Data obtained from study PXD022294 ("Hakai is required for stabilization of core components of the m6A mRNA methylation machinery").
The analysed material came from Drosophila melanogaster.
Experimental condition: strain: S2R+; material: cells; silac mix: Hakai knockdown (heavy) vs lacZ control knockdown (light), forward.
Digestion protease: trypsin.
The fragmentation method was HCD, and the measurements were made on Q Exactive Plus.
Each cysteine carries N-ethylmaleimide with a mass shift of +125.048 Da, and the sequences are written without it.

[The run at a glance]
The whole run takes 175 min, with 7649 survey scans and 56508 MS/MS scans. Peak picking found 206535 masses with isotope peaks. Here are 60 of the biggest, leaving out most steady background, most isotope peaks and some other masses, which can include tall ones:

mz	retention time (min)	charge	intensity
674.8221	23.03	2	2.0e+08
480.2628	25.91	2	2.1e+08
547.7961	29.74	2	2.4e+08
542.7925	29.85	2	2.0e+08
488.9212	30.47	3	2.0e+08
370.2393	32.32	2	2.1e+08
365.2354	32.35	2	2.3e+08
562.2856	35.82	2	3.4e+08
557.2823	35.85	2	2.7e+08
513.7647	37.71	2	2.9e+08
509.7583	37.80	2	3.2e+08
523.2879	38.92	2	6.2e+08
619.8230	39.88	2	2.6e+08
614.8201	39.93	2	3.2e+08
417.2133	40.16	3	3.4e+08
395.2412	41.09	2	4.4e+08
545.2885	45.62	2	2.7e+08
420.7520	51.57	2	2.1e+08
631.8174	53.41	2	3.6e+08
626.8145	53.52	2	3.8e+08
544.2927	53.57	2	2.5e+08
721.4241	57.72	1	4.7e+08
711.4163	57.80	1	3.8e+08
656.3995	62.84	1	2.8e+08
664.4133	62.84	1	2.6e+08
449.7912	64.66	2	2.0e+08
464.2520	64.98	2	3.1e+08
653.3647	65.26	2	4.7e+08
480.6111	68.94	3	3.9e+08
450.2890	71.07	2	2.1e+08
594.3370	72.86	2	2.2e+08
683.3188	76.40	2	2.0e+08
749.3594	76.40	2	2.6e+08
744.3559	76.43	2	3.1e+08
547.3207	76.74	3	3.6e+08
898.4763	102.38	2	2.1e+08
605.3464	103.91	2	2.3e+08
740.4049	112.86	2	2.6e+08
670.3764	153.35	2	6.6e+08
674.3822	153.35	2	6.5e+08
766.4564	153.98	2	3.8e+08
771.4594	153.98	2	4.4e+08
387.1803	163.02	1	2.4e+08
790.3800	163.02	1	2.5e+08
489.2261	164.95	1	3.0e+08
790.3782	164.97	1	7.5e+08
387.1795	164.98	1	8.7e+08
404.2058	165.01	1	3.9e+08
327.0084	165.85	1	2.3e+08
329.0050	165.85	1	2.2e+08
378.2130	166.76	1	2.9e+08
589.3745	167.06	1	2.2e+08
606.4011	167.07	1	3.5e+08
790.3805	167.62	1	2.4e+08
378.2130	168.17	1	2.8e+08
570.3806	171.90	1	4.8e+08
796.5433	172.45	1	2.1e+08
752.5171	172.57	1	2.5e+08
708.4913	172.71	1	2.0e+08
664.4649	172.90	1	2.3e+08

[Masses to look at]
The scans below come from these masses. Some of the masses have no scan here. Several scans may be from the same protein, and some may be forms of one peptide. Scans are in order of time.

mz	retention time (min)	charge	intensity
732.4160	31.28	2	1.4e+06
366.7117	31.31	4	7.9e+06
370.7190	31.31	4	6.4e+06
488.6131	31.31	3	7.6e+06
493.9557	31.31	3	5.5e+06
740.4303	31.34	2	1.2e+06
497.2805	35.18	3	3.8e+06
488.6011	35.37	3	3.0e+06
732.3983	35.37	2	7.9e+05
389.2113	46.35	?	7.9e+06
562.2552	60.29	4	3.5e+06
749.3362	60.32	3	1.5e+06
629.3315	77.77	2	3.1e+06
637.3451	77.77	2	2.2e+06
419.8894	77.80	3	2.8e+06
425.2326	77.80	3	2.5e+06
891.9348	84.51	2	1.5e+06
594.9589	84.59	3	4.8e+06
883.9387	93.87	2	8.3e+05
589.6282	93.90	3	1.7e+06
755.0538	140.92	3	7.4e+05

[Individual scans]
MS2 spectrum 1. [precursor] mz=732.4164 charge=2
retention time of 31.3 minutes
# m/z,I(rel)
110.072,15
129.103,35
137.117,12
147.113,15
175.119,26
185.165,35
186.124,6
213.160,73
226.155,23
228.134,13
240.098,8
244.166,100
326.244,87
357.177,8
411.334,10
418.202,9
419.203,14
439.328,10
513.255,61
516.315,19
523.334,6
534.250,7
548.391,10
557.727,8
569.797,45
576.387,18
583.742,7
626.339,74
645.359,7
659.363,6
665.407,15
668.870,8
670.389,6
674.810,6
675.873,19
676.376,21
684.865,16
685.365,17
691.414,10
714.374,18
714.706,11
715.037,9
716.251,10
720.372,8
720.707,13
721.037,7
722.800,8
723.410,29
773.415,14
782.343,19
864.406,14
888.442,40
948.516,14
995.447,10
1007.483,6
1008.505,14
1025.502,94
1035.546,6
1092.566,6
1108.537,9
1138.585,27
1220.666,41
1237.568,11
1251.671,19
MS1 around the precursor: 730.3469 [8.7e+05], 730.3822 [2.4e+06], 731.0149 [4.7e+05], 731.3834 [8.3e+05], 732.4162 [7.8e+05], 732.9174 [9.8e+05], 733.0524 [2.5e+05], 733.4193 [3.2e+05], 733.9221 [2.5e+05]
Identified fragments:
147.113 → y1 +K
244.166 → y2 +P
516.315 → y5 +SGK
645.359 → y6 +E
773.415 → y7 +Q
888.442 → y8 +D
1025.502 → y9 +H
513.255 → y9 2+
1138.585 → y10 +I
569.797 → y10 2+
1251.671 → y11 +L
626.339 → y11 2+
675.873 → y12 2+ +V
213.160 → b2 +IV
326.244 → b3 +L
439.328 → b4 +I
576.387 → b5 +H
691.414 → b6 +D
948.516 → b8 +QE
1035.546 → b9 +S
1092.566 → b10 +G
1220.666 → b11 +K
659.363 → b12 2+ +P
129.103 → y1-H2O
226.155 → y2-H2O
1007.483 → y9-H2O
185.165 → a2
411.334 → a4
548.391 → a5
723.410 → prec-H2O 2+
186.124 → internal GK
110.072 → imm. H
676.376 → y12 2+ isotope
Putative IDs:
1) IVLIHDQESGKPK [secure]

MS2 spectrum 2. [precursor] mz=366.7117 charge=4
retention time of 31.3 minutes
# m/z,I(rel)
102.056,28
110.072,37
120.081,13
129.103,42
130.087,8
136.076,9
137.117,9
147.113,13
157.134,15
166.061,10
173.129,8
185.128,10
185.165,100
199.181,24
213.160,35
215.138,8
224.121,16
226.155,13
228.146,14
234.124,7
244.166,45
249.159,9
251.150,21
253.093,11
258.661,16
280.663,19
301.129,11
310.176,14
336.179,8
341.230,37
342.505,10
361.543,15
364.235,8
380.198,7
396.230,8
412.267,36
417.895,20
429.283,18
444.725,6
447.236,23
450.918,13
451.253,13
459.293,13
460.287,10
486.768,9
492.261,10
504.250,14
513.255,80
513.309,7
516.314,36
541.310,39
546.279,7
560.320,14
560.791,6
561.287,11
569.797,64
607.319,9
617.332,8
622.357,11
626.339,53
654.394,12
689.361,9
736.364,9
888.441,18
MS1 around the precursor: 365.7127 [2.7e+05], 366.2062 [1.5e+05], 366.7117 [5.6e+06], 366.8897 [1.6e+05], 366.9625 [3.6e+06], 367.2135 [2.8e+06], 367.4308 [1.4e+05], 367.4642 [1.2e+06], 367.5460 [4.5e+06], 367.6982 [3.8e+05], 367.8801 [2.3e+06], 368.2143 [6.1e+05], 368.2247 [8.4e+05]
The same neutral mass as scan 1, at another charge and at about the same time. Recurring here: scan 1's b2, y1, y2, y5, y8, y9 2+, y10 2+ and y11 2+.
Identified fragments:
147.113 → y1 +K
244.166 → y2 +P
429.283 → y4 +GK
516.314 → y5 +S
258.661 → y5 2+
888.441 → y8 +DQE
444.725 → y8 2+
513.255 → y9 2+ +H
342.505 → y9 3+
569.797 → y10 2+ +I
380.198 → y10 3+
626.339 → y11 2+ +L
417.895 → y11 3+
450.918 → y12 3+ +V
213.160 → b2 +IV
129.103 → y1-H2O
130.087 → y1-NH3
226.155 → y2-H2O
504.250 → y9-H2O 2+
560.791 → y10-H2O 2+
561.287 → y10-NH3 2+
617.332 → y11-H2O 2+
185.165 → a2
251.150 → internal IH
253.093 → internal HD
364.235 → internal LIH
102.056 → imm. E
110.072 → imm. H
451.253 → y12 3+ isotope
Putative IDs:
1) IVLIHDQESGKPK [secure]
Further peaks fit a co-eluting peptide: RALAELHYK, 3+, precursor 367.55. Ions: b2 228.146, y2 310.176, b3 341.230, b4 412.267, y3 447.236, b5 541.310, y4 560.320, b6 654.394, y5 689.361

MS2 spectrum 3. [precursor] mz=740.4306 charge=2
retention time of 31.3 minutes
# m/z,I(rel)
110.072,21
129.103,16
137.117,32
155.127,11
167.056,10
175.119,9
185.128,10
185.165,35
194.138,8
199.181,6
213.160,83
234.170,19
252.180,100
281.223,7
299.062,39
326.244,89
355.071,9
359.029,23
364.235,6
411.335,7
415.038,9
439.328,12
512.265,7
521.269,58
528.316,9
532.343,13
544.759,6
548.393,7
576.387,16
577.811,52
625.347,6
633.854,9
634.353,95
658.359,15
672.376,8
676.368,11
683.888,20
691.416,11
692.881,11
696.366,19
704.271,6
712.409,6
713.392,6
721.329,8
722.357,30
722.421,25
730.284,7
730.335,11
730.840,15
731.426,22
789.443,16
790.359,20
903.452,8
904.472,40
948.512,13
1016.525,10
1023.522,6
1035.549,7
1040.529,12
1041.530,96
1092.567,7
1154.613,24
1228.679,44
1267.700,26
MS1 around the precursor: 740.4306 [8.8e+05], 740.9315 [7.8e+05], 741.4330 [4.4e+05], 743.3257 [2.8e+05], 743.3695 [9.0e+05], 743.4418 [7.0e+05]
Compared with scan 1, the neutral mass is about 16.03 Da heavier. Shared peaks include scan 1's b2, b3, b4, b5, b6, b8, b9 and b10. Moved by the same mass, divided by the ion's charge: that scan's y5 to 532.343, y7 to 789.443, y8 to 904.472, y9 to 1041.530, y9 2+ to 521.269.
Identified fragments:
155.127 → y1 +K[Label:13C(6)15N(2)]
252.180 → y2 +P
532.343 → y5 +SGK[Label:13C(6)15N(2)]
789.443 → y7 +QE
904.472 → y8 +D
1041.530 → y9 +H
521.269 → y9 2+
1154.613 → y10 +I
577.811 → y10 2+
1267.700 → y11 +L
634.353 → y11 2+
683.888 → y12 2+ +V
213.160 → b2 +IV
326.244 → b3 +L
439.328 → b4 +I
576.387 → b5 +H
691.416 → b6 +D
948.512 → b8 +QE
1035.549 → b9 +S
1092.567 → b10 +G
1228.679 → b11 +K[Label:13C(6)15N(2)]
137.117 → y1-H2O
234.170 → y2-H2O
1023.522 → y9-H2O
512.265 → y9-H2O 2+
625.347 → y11-H2O 2+
185.165 → a2
411.335 → a4
548.393 → a5
731.426 → prec-H2O 2+
194.138 → internal GK[Label:13C(6)15N(2)]
364.235 → internal LIH
110.072 → imm. H
Putative IDs:
1) IVLIHDQESGK[Label:13C(6)15N(2)]PK[Label:13C(6)15N(2)] [secure]

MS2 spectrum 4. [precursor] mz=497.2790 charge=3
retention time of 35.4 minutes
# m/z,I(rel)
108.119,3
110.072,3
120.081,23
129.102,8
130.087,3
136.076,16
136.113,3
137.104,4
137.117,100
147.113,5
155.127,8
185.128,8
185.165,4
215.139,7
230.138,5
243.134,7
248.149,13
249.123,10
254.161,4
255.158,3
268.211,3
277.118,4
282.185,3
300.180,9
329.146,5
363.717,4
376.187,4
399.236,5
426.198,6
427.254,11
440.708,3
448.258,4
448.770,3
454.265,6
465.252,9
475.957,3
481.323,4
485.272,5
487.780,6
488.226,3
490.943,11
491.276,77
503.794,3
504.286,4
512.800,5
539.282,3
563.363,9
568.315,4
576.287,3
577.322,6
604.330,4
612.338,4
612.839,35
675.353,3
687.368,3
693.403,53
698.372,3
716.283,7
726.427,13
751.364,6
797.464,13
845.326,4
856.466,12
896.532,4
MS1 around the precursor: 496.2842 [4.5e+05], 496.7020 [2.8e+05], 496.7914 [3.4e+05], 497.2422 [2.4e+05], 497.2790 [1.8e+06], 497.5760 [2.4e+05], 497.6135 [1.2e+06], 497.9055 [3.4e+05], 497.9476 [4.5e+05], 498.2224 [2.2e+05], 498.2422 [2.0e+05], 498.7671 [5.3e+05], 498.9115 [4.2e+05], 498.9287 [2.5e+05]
Identified fragments:
185.128 → y1 +R[Label:13C(6)15N(4)]
427.254 → y3 +LE
563.363 → y4 +K[Label:13C(6)15N(2)]
282.185 → y4 2+
726.427 → y5 +Y
363.717 → y5 2+
797.464 → y6 +A
399.236 → y6 2+
896.532 → y7 +V
448.770 → y7 2+
512.800 → y8 2+ +Q
577.322 → y9 2+ +E
612.839 → y10 2+ +A
454.265 → y11 3+ +K[Label:13C(6)15N(2)]
503.794 → y8-H2O 2+
504.286 → y8-NH3 2+
568.315 → y9-H2O 2+
604.330 → y10-NH3 2+
248.149 → b2-H2O
576.287 → b5-H2O
675.353 → b6-H2O
491.276 → prec-H2O 3+
329.146 → internal AEQ
465.252 → internal K[Label:13C(6)15N(2)]AEQ
136.076 → imm. Y
Putative IDs:
1) EK[Label:13C(6)15N(2)]AEQVAYK[Label:13C(6)15N(2)]LER[Label:13C(6)15N(4)] [secure]

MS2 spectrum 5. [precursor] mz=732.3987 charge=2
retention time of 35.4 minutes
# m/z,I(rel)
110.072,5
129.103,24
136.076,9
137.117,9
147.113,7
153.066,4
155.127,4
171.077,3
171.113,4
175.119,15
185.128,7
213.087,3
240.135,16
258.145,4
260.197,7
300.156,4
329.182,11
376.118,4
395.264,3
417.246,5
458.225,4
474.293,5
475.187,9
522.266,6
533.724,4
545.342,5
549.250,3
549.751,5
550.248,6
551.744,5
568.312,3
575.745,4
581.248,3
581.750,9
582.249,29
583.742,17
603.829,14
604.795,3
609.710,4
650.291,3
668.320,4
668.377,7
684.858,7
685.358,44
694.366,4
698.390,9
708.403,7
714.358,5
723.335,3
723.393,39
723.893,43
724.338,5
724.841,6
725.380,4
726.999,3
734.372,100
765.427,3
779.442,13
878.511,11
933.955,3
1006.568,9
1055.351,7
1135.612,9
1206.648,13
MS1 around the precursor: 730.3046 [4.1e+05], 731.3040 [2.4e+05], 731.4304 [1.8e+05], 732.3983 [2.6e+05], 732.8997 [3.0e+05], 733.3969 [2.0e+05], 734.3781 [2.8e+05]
Identified fragments:
175.119 → y1 +R
417.246 → y3 +LE
545.342 → y4 +K
708.403 → y5 +Y
779.442 → y6 +A
878.511 → y7 +V
1006.568 → y8 +Q
1135.612 → y9 +E
568.312 → y9 2+
1206.648 → y10 +A
603.829 → y10 2+
258.145 → b2 +EK
329.182 → b3 +A
458.225 → b4 +E
685.358 → b6 +QV
240.135 → b2-H2O
668.320 → b6-NH3
723.393 → prec-H2O 2+
171.113 → internal VA
136.076 → imm. Y
723.893 → prec-H2O 2+ isotope
Putative IDs:
1) EKAEQVAYKLER [probable]

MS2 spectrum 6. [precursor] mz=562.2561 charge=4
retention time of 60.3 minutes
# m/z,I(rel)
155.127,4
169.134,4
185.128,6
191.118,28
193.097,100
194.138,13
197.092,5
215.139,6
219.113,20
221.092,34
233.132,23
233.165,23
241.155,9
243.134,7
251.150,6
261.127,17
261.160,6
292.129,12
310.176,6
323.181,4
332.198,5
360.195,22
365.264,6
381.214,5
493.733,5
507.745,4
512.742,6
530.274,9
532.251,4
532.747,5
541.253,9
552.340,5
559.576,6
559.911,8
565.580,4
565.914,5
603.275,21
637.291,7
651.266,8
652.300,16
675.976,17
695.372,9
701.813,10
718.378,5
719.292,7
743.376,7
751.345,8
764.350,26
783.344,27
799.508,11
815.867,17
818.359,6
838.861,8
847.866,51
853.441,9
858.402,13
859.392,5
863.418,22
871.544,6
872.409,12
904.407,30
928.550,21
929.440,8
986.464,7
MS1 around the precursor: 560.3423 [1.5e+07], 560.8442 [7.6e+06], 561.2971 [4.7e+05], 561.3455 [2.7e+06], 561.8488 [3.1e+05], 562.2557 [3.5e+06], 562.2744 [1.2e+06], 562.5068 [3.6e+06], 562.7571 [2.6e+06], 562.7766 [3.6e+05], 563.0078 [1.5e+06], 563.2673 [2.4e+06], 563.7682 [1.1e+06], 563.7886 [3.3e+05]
Identified fragments:
310.176 → y2 +YK
381.214 → y3 +A
637.291 → y10 2+
701.813 → y11 2+ +E
783.344 → y12 2+ +Y
847.866 → y13 2+ +E
565.580 → y13 3+
904.407 → y14 2+ +I
603.275 → y14 3+
652.300 → y15 3+ +F
675.976 → y16 3+ +A
221.092 → b2 +GY
292.129 → b3 +A
751.345 → y12-CH4SO 2+
815.867 → y13-CH4SO 2+
838.861 → y13-H2O 2+
872.409 → y14-CH4SO 2+
193.097 → a2
191.118 → internal AF-CO
215.139 → internal IE-CO
219.113 → internal AF
233.165 → internal FI-CO
243.134 → internal IE
261.160 → internal FI
332.198 → internal AFI
565.914 → y13 3+ isotope
Putative IDs:
1) GYAFIEYEHERDM[Oxidation]HAAYK [secure]

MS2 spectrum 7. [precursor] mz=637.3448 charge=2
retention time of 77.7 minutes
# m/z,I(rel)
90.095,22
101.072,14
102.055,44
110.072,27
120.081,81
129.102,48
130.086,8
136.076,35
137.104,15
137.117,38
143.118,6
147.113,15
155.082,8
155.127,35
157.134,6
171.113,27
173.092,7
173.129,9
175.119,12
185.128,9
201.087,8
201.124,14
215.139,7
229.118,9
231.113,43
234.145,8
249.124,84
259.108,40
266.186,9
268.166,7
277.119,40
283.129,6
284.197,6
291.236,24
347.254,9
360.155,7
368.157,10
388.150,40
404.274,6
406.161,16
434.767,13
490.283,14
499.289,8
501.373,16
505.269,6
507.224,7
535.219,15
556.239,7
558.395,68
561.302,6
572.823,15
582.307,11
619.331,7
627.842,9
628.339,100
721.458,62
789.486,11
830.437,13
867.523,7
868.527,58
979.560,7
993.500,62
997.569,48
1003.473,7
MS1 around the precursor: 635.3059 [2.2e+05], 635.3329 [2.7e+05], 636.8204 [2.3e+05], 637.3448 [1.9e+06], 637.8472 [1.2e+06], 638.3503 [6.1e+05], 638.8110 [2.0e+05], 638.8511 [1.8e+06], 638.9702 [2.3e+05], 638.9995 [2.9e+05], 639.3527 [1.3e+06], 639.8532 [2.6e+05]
Identified fragments:
155.127 → y1 +K[Label:13C(6)15N(2)]
291.236 → y2 +K[Label:13C(6)15N(2)]
501.373 → y4 +PI
558.395 → y5 +G
721.458 → y6 +Y
868.527 → y7 +F
434.767 → y7 2+
997.569 → y8 +E
499.289 → y8 2+
572.823 → y9 2+ +F
277.119 → b2 +EF
406.161 → b3 +E
137.117 → y1-H2O
979.560 → y8-H2O
490.283 → y8-H2O 2+
259.108 → b2-H2O
388.150 → b3-H2O
535.219 → b4-H2O
102.055 → a1
249.124 → a2
628.339 → prec-H2O 2+
155.082 → internal GP
268.166 → internal GPI
347.254 → internal PIK[Label:13C(6)15N(2)]
404.274 → internal GPIK[Label:13C(6)15N(2)]
120.081 → imm. F
136.076 → imm. Y
Putative IDs:
1) EFEFYGPIK[Label:13C(6)15N(2)]K[Label:13C(6)15N(2)] [secure]

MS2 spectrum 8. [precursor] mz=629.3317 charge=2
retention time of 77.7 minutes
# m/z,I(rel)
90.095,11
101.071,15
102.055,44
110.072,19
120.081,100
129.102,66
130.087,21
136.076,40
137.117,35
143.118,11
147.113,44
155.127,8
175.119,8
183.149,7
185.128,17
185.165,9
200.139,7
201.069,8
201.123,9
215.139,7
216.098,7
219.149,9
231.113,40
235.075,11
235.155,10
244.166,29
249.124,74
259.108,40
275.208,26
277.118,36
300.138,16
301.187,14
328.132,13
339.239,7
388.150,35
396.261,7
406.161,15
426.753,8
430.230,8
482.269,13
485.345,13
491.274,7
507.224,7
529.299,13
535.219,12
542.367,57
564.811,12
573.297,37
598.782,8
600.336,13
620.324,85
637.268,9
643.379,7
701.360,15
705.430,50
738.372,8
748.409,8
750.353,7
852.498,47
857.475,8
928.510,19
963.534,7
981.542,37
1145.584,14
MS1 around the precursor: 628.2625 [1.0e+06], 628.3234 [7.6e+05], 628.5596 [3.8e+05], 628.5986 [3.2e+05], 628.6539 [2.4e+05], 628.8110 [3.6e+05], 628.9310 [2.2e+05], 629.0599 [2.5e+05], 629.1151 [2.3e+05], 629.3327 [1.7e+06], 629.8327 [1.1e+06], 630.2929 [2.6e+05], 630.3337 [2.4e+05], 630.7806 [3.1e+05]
Against scan 7, the neutral mass is about 16.03 Da lighter. Recurring here: scan 7's b2 and b3. Shifted by that mass: that scan's y2 to 275.208, y4 to 485.345, y5 to 542.367, y6 to 705.430, y7 to 852.498.
Identified fragments:
147.113 → y1 +K
275.208 → y2 +K
485.345 → y4 +PI
542.367 → y5 +G
705.430 → y6 +Y
852.498 → y7 +F
426.753 → y7 2+
981.542 → y8 +E
491.274 → y8 2+
564.811 → y9 2+ +F
277.118 → b2 +EF
406.161 → b3 +E
129.102 → y1-H2O
130.087 → y1-NH3
963.534 → y8-H2O
482.269 → y8-H2O 2+
259.108 → b2-H2O
388.150 → b3-H2O
535.219 → b4-H2O
102.055 → a1
249.124 → a2
620.324 → prec-H2O 2+
339.239 → internal PIK
396.261 → internal GPIK
120.081 → imm. F
136.076 → imm. Y
Putative IDs:
1) EFEFYGPIKK [secure]

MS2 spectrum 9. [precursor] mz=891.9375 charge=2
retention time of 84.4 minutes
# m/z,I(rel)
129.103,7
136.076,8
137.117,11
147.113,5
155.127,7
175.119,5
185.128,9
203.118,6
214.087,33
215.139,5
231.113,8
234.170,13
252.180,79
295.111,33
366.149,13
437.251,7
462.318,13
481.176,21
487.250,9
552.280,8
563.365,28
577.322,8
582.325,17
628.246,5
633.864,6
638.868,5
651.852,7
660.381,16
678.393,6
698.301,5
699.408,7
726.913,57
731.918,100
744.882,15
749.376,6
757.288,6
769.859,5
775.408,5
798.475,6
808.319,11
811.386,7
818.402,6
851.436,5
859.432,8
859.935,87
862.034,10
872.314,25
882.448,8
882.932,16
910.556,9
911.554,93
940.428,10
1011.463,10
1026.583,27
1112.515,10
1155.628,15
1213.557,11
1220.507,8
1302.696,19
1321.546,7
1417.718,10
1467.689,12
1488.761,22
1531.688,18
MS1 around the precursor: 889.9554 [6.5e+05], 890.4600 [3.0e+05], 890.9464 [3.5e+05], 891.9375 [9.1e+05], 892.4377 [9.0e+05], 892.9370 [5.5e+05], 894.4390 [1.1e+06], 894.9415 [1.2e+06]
Identified fragments:
155.127 → y1 +K[Label:13C(6)15N(2)]
252.180 → y2 +P
462.318 → y4 +PL
563.365 → y5 +T
678.393 → y6 +D
911.554 → y8 +PK[Label:13C(6)15N(2)]
1026.583 → y9 +D
1155.628 → y10 +E
1302.696 → y11 +F
651.852 → y11 2+
1417.718 → y12 +D
1488.761 → y13 +A
744.882 → y13 2+
818.402 → y14 2+ +M[Oxidation]
295.111 → b2 +FM[Oxidation]
366.149 → b3 +A
481.176 → b4 +D
628.246 → b5 +F
757.288 → b6 +E
872.314 → b7 +D
1220.507 → b10 +PK[Label:13C(6)15N(2)]D
1321.546 → b11 +T
1531.688 → b13 +PL
137.117 → y1-H2O
234.170 → y2-H2O
660.381 → y6-H2O
231.113 → b2-CH4SO
808.319 → b7-CH4SO
1467.689 → b13-CH4SO
859.935 → prec-CH4SO 2+
882.932 → prec-H2O 2+
Putative IDs:
1) FM[Oxidation]ADFEDPK[Label:13C(6)15N(2)]DTPLPK[Label:13C(6)15N(2)] [secure]

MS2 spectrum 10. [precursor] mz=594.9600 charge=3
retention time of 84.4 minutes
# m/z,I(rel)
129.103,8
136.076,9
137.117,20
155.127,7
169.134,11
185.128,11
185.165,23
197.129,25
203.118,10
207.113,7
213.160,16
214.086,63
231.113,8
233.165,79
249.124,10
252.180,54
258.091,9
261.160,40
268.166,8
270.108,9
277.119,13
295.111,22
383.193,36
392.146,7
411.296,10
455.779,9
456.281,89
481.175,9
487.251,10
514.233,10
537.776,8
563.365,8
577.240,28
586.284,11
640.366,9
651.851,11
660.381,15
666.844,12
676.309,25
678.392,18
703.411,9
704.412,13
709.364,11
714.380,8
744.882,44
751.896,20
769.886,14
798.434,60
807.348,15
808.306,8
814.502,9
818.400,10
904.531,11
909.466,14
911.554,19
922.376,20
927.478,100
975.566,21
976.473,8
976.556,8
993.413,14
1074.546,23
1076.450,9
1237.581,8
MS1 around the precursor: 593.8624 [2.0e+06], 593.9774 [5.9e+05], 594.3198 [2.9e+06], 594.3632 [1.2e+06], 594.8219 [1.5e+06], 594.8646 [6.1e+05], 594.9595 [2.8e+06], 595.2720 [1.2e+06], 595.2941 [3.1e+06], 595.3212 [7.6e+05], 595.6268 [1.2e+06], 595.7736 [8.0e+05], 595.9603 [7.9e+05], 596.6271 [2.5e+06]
Same neutral mass as scan 9, in a different charge state and at about the same time. The peaks in common include scan 9's y1, y2, y5, y6, y8, y11 2+, y13 2+ and y14 2+.
Identified fragments:
155.127 → y1 +K[Label:13C(6)15N(2)]
252.180 → y2 +P
563.365 → y5 +TPL
678.392 → y6 +D
814.502 → y7 +K[Label:13C(6)15N(2)]
911.554 → y8 +P
456.281 → y8 2+
651.851 → y11 2+ +FED
709.364 → y12 2+ +D
744.882 → y13 2+ +A
818.400 → y14 2+ +M[Oxidation]
295.111 → b2 +FM[Oxidation]
481.175 → b4 +AD
137.117 → y1-H2O
660.381 → y6-H2O
231.113 → b2-CH4SO
392.146 → internal DFE
Putative IDs:
1) FM[Oxidation]ADFEDPK[Label:13C(6)15N(2)]DTPLPK[Label:13C(6)15N(2)] [secure]

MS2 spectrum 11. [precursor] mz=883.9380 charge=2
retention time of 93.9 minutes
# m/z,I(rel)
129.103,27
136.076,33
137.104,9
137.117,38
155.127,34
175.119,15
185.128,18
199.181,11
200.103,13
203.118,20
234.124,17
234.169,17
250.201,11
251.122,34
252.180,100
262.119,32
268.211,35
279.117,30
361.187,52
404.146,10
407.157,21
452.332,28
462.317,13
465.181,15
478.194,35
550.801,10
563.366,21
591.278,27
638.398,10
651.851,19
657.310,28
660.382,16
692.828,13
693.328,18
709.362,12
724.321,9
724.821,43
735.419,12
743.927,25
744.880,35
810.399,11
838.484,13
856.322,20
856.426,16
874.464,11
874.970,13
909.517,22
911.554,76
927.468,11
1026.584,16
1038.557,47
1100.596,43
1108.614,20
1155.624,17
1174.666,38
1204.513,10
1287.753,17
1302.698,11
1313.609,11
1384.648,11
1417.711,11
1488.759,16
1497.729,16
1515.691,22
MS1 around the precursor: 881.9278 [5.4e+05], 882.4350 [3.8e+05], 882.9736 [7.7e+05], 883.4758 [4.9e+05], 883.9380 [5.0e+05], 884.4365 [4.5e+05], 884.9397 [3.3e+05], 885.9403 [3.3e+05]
Against scan 10, this peptide measures about 16.00 Da lighter. The peaks in common include scan 10's y1, y2, y5, y8, y11 2+, y12 2+ and y13 2+. Moved by the same mass, divided by the ion's charge: scan 10's b2 to 279.117, b4 to 465.181, y14 2+ to 810.399.
Identified fragments:
155.127 → y1 +K[Label:13C(6)15N(2)]
252.180 → y2 +P
462.317 → y4 +PL
563.366 → y5 +T
911.554 → y8 +PK[Label:13C(6)15N(2)]D
1026.584 → y9 +D
1155.624 → y10 +E
1302.698 → y11 +F
651.851 → y11 2+
1417.711 → y12 +D
709.362 → y12 2+
1488.759 → y13 +A
744.880 → y13 2+
810.399 → y14 2+ +M
279.117 → b2 +FM
465.181 → b4 +AD
856.322 → b7 +FED
1204.513 → b10 +PK[Label:13C(6)15N(2)]D
1515.691 → b13 +TPL
137.117 → y1-H2O
234.169 → y2-H2O
660.382 → y6-H2O
251.122 → a2
Putative IDs:
1) FMADFEDPK[Label:13C(6)15N(2)]DTPLPK[Label:13C(6)15N(2)] [secure]

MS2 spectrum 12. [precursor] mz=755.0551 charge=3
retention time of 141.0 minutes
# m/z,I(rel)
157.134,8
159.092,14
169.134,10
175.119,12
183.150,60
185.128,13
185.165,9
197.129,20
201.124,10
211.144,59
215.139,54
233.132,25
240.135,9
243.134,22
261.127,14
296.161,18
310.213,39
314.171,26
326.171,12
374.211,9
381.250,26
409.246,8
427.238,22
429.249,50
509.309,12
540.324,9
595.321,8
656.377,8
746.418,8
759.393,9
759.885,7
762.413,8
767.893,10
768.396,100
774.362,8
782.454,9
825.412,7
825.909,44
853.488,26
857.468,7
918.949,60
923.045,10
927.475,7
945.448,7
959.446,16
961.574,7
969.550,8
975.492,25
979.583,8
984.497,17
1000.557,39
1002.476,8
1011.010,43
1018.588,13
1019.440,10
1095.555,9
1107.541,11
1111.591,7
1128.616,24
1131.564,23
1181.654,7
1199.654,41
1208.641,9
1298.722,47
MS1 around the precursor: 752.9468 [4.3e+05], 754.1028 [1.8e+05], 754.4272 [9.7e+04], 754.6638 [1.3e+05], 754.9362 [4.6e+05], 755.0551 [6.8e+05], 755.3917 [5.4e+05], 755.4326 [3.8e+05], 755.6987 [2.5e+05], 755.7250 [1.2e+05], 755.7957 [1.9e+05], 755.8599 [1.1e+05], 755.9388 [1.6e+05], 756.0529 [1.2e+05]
Identified fragments:
185.128 → y1 +R[Label:13C(6)15N(4)]
429.249 → y3 +PF
774.362 → y6 +TED
959.446 → y8 +NA
1095.555 → y9 +K[Label:13C(6)15N(2)]
1208.641 → y10 +I
768.396 → y13 2+ +PTE
825.909 → y14 2+ +D
918.949 → y15 2+ +W
975.492 → y16 2+ +L
1011.010 → y17 2+ +A
243.134 → b2 +EI
314.171 → b3 +A
825.412 → b7
759.393 → y13-H2O 2+
759.885 → y13-NH3 2+
296.161 → b3-H2O
409.246 → b4-H2O
595.321 → b5-H2O
215.139 → a2
159.092 → imm. W
Putative IDs:
1) EIALWDPTEIK[Label:13C(6)15N(2)]NATEDPFR[Label:13C(6)15N(4)] [secure]

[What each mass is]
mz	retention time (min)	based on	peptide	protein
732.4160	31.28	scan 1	IVLIHDQESGKPK	snRNP-U1-70K
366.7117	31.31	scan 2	IVLIHDQESGKPK	snRNP-U1-70K
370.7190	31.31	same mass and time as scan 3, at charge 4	IVLIHDQESGK[Label:13C(6)15N(2)]PK[Label:13C(6)15N(2)]	snRNP-U1-70K
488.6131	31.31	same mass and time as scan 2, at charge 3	IVLIHDQESGKPK	snRNP-U1-70K
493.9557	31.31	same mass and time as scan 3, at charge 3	IVLIHDQESGK[Label:13C(6)15N(2)]PK[Label:13C(6)15N(2)]	snRNP-U1-70K
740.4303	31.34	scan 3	IVLIHDQESGK[Label:13C(6)15N(2)]PK[Label:13C(6)15N(2)]	snRNP-U1-70K
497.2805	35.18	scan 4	EK[Label:13C(6)15N(2)]AEQVAYK[Label:13C(6)15N(2)]LER[Label:13C(6)15N(4)]	snRNP-U1-70K
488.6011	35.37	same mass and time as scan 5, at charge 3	EKAEQVAYKLER	snRNP-U1-70K
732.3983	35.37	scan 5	EKAEQVAYKLER	snRNP-U1-70K
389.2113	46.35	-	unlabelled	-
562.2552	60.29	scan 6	GYAFIEYEHERDM[Oxidation]HAAYK	snRNP-U1-70K
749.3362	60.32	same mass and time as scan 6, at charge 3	GYAFIEYEHERDM[Oxidation]HAAYK	snRNP-U1-70K
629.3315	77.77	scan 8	EFEFYGPIKK	snRNP-U1-70K
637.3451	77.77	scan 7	EFEFYGPIK[Label:13C(6)15N(2)]K[Label:13C(6)15N(2)]	snRNP-U1-70K
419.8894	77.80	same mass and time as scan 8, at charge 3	EFEFYGPIKK	snRNP-U1-70K
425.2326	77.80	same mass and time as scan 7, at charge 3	EFEFYGPIK[Label:13C(6)15N(2)]K[Label:13C(6)15N(2)]	snRNP-U1-70K
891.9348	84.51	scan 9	FM[Oxidation]ADFEDPK[Label:13C(6)15N(2)]DTPLPK[Label:13C(6)15N(2)]	snRNP-U1-70K
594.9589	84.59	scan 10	FM[Oxidation]ADFEDPK[Label:13C(6)15N(2)]DTPLPK[Label:13C(6)15N(2)]	snRNP-U1-70K
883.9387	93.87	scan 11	FMADFEDPK[Label:13C(6)15N(2)]DTPLPK[Label:13C(6)15N(2)]	snRNP-U1-70K
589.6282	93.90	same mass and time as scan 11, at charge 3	FMADFEDPK[Label:13C(6)15N(2)]DTPLPK[Label:13C(6)15N(2)]	snRNP-U1-70K
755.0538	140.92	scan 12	EIALWDPTEIK[Label:13C(6)15N(2)]NATEDPFR[Label:13C(6)15N(4)]	snRNP-U1-70K

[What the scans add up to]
- Scans 1, 2, 3, 4, 5, 6, 7, 8, 9, 10, 11 and 12: 6 peptides of U1 small nuclear ribonucleoprotein 70 kDa (snRNP-U1-70K, P17133). These scans cover residues 43-57, 72-102 and 121-161 of its 448 residues.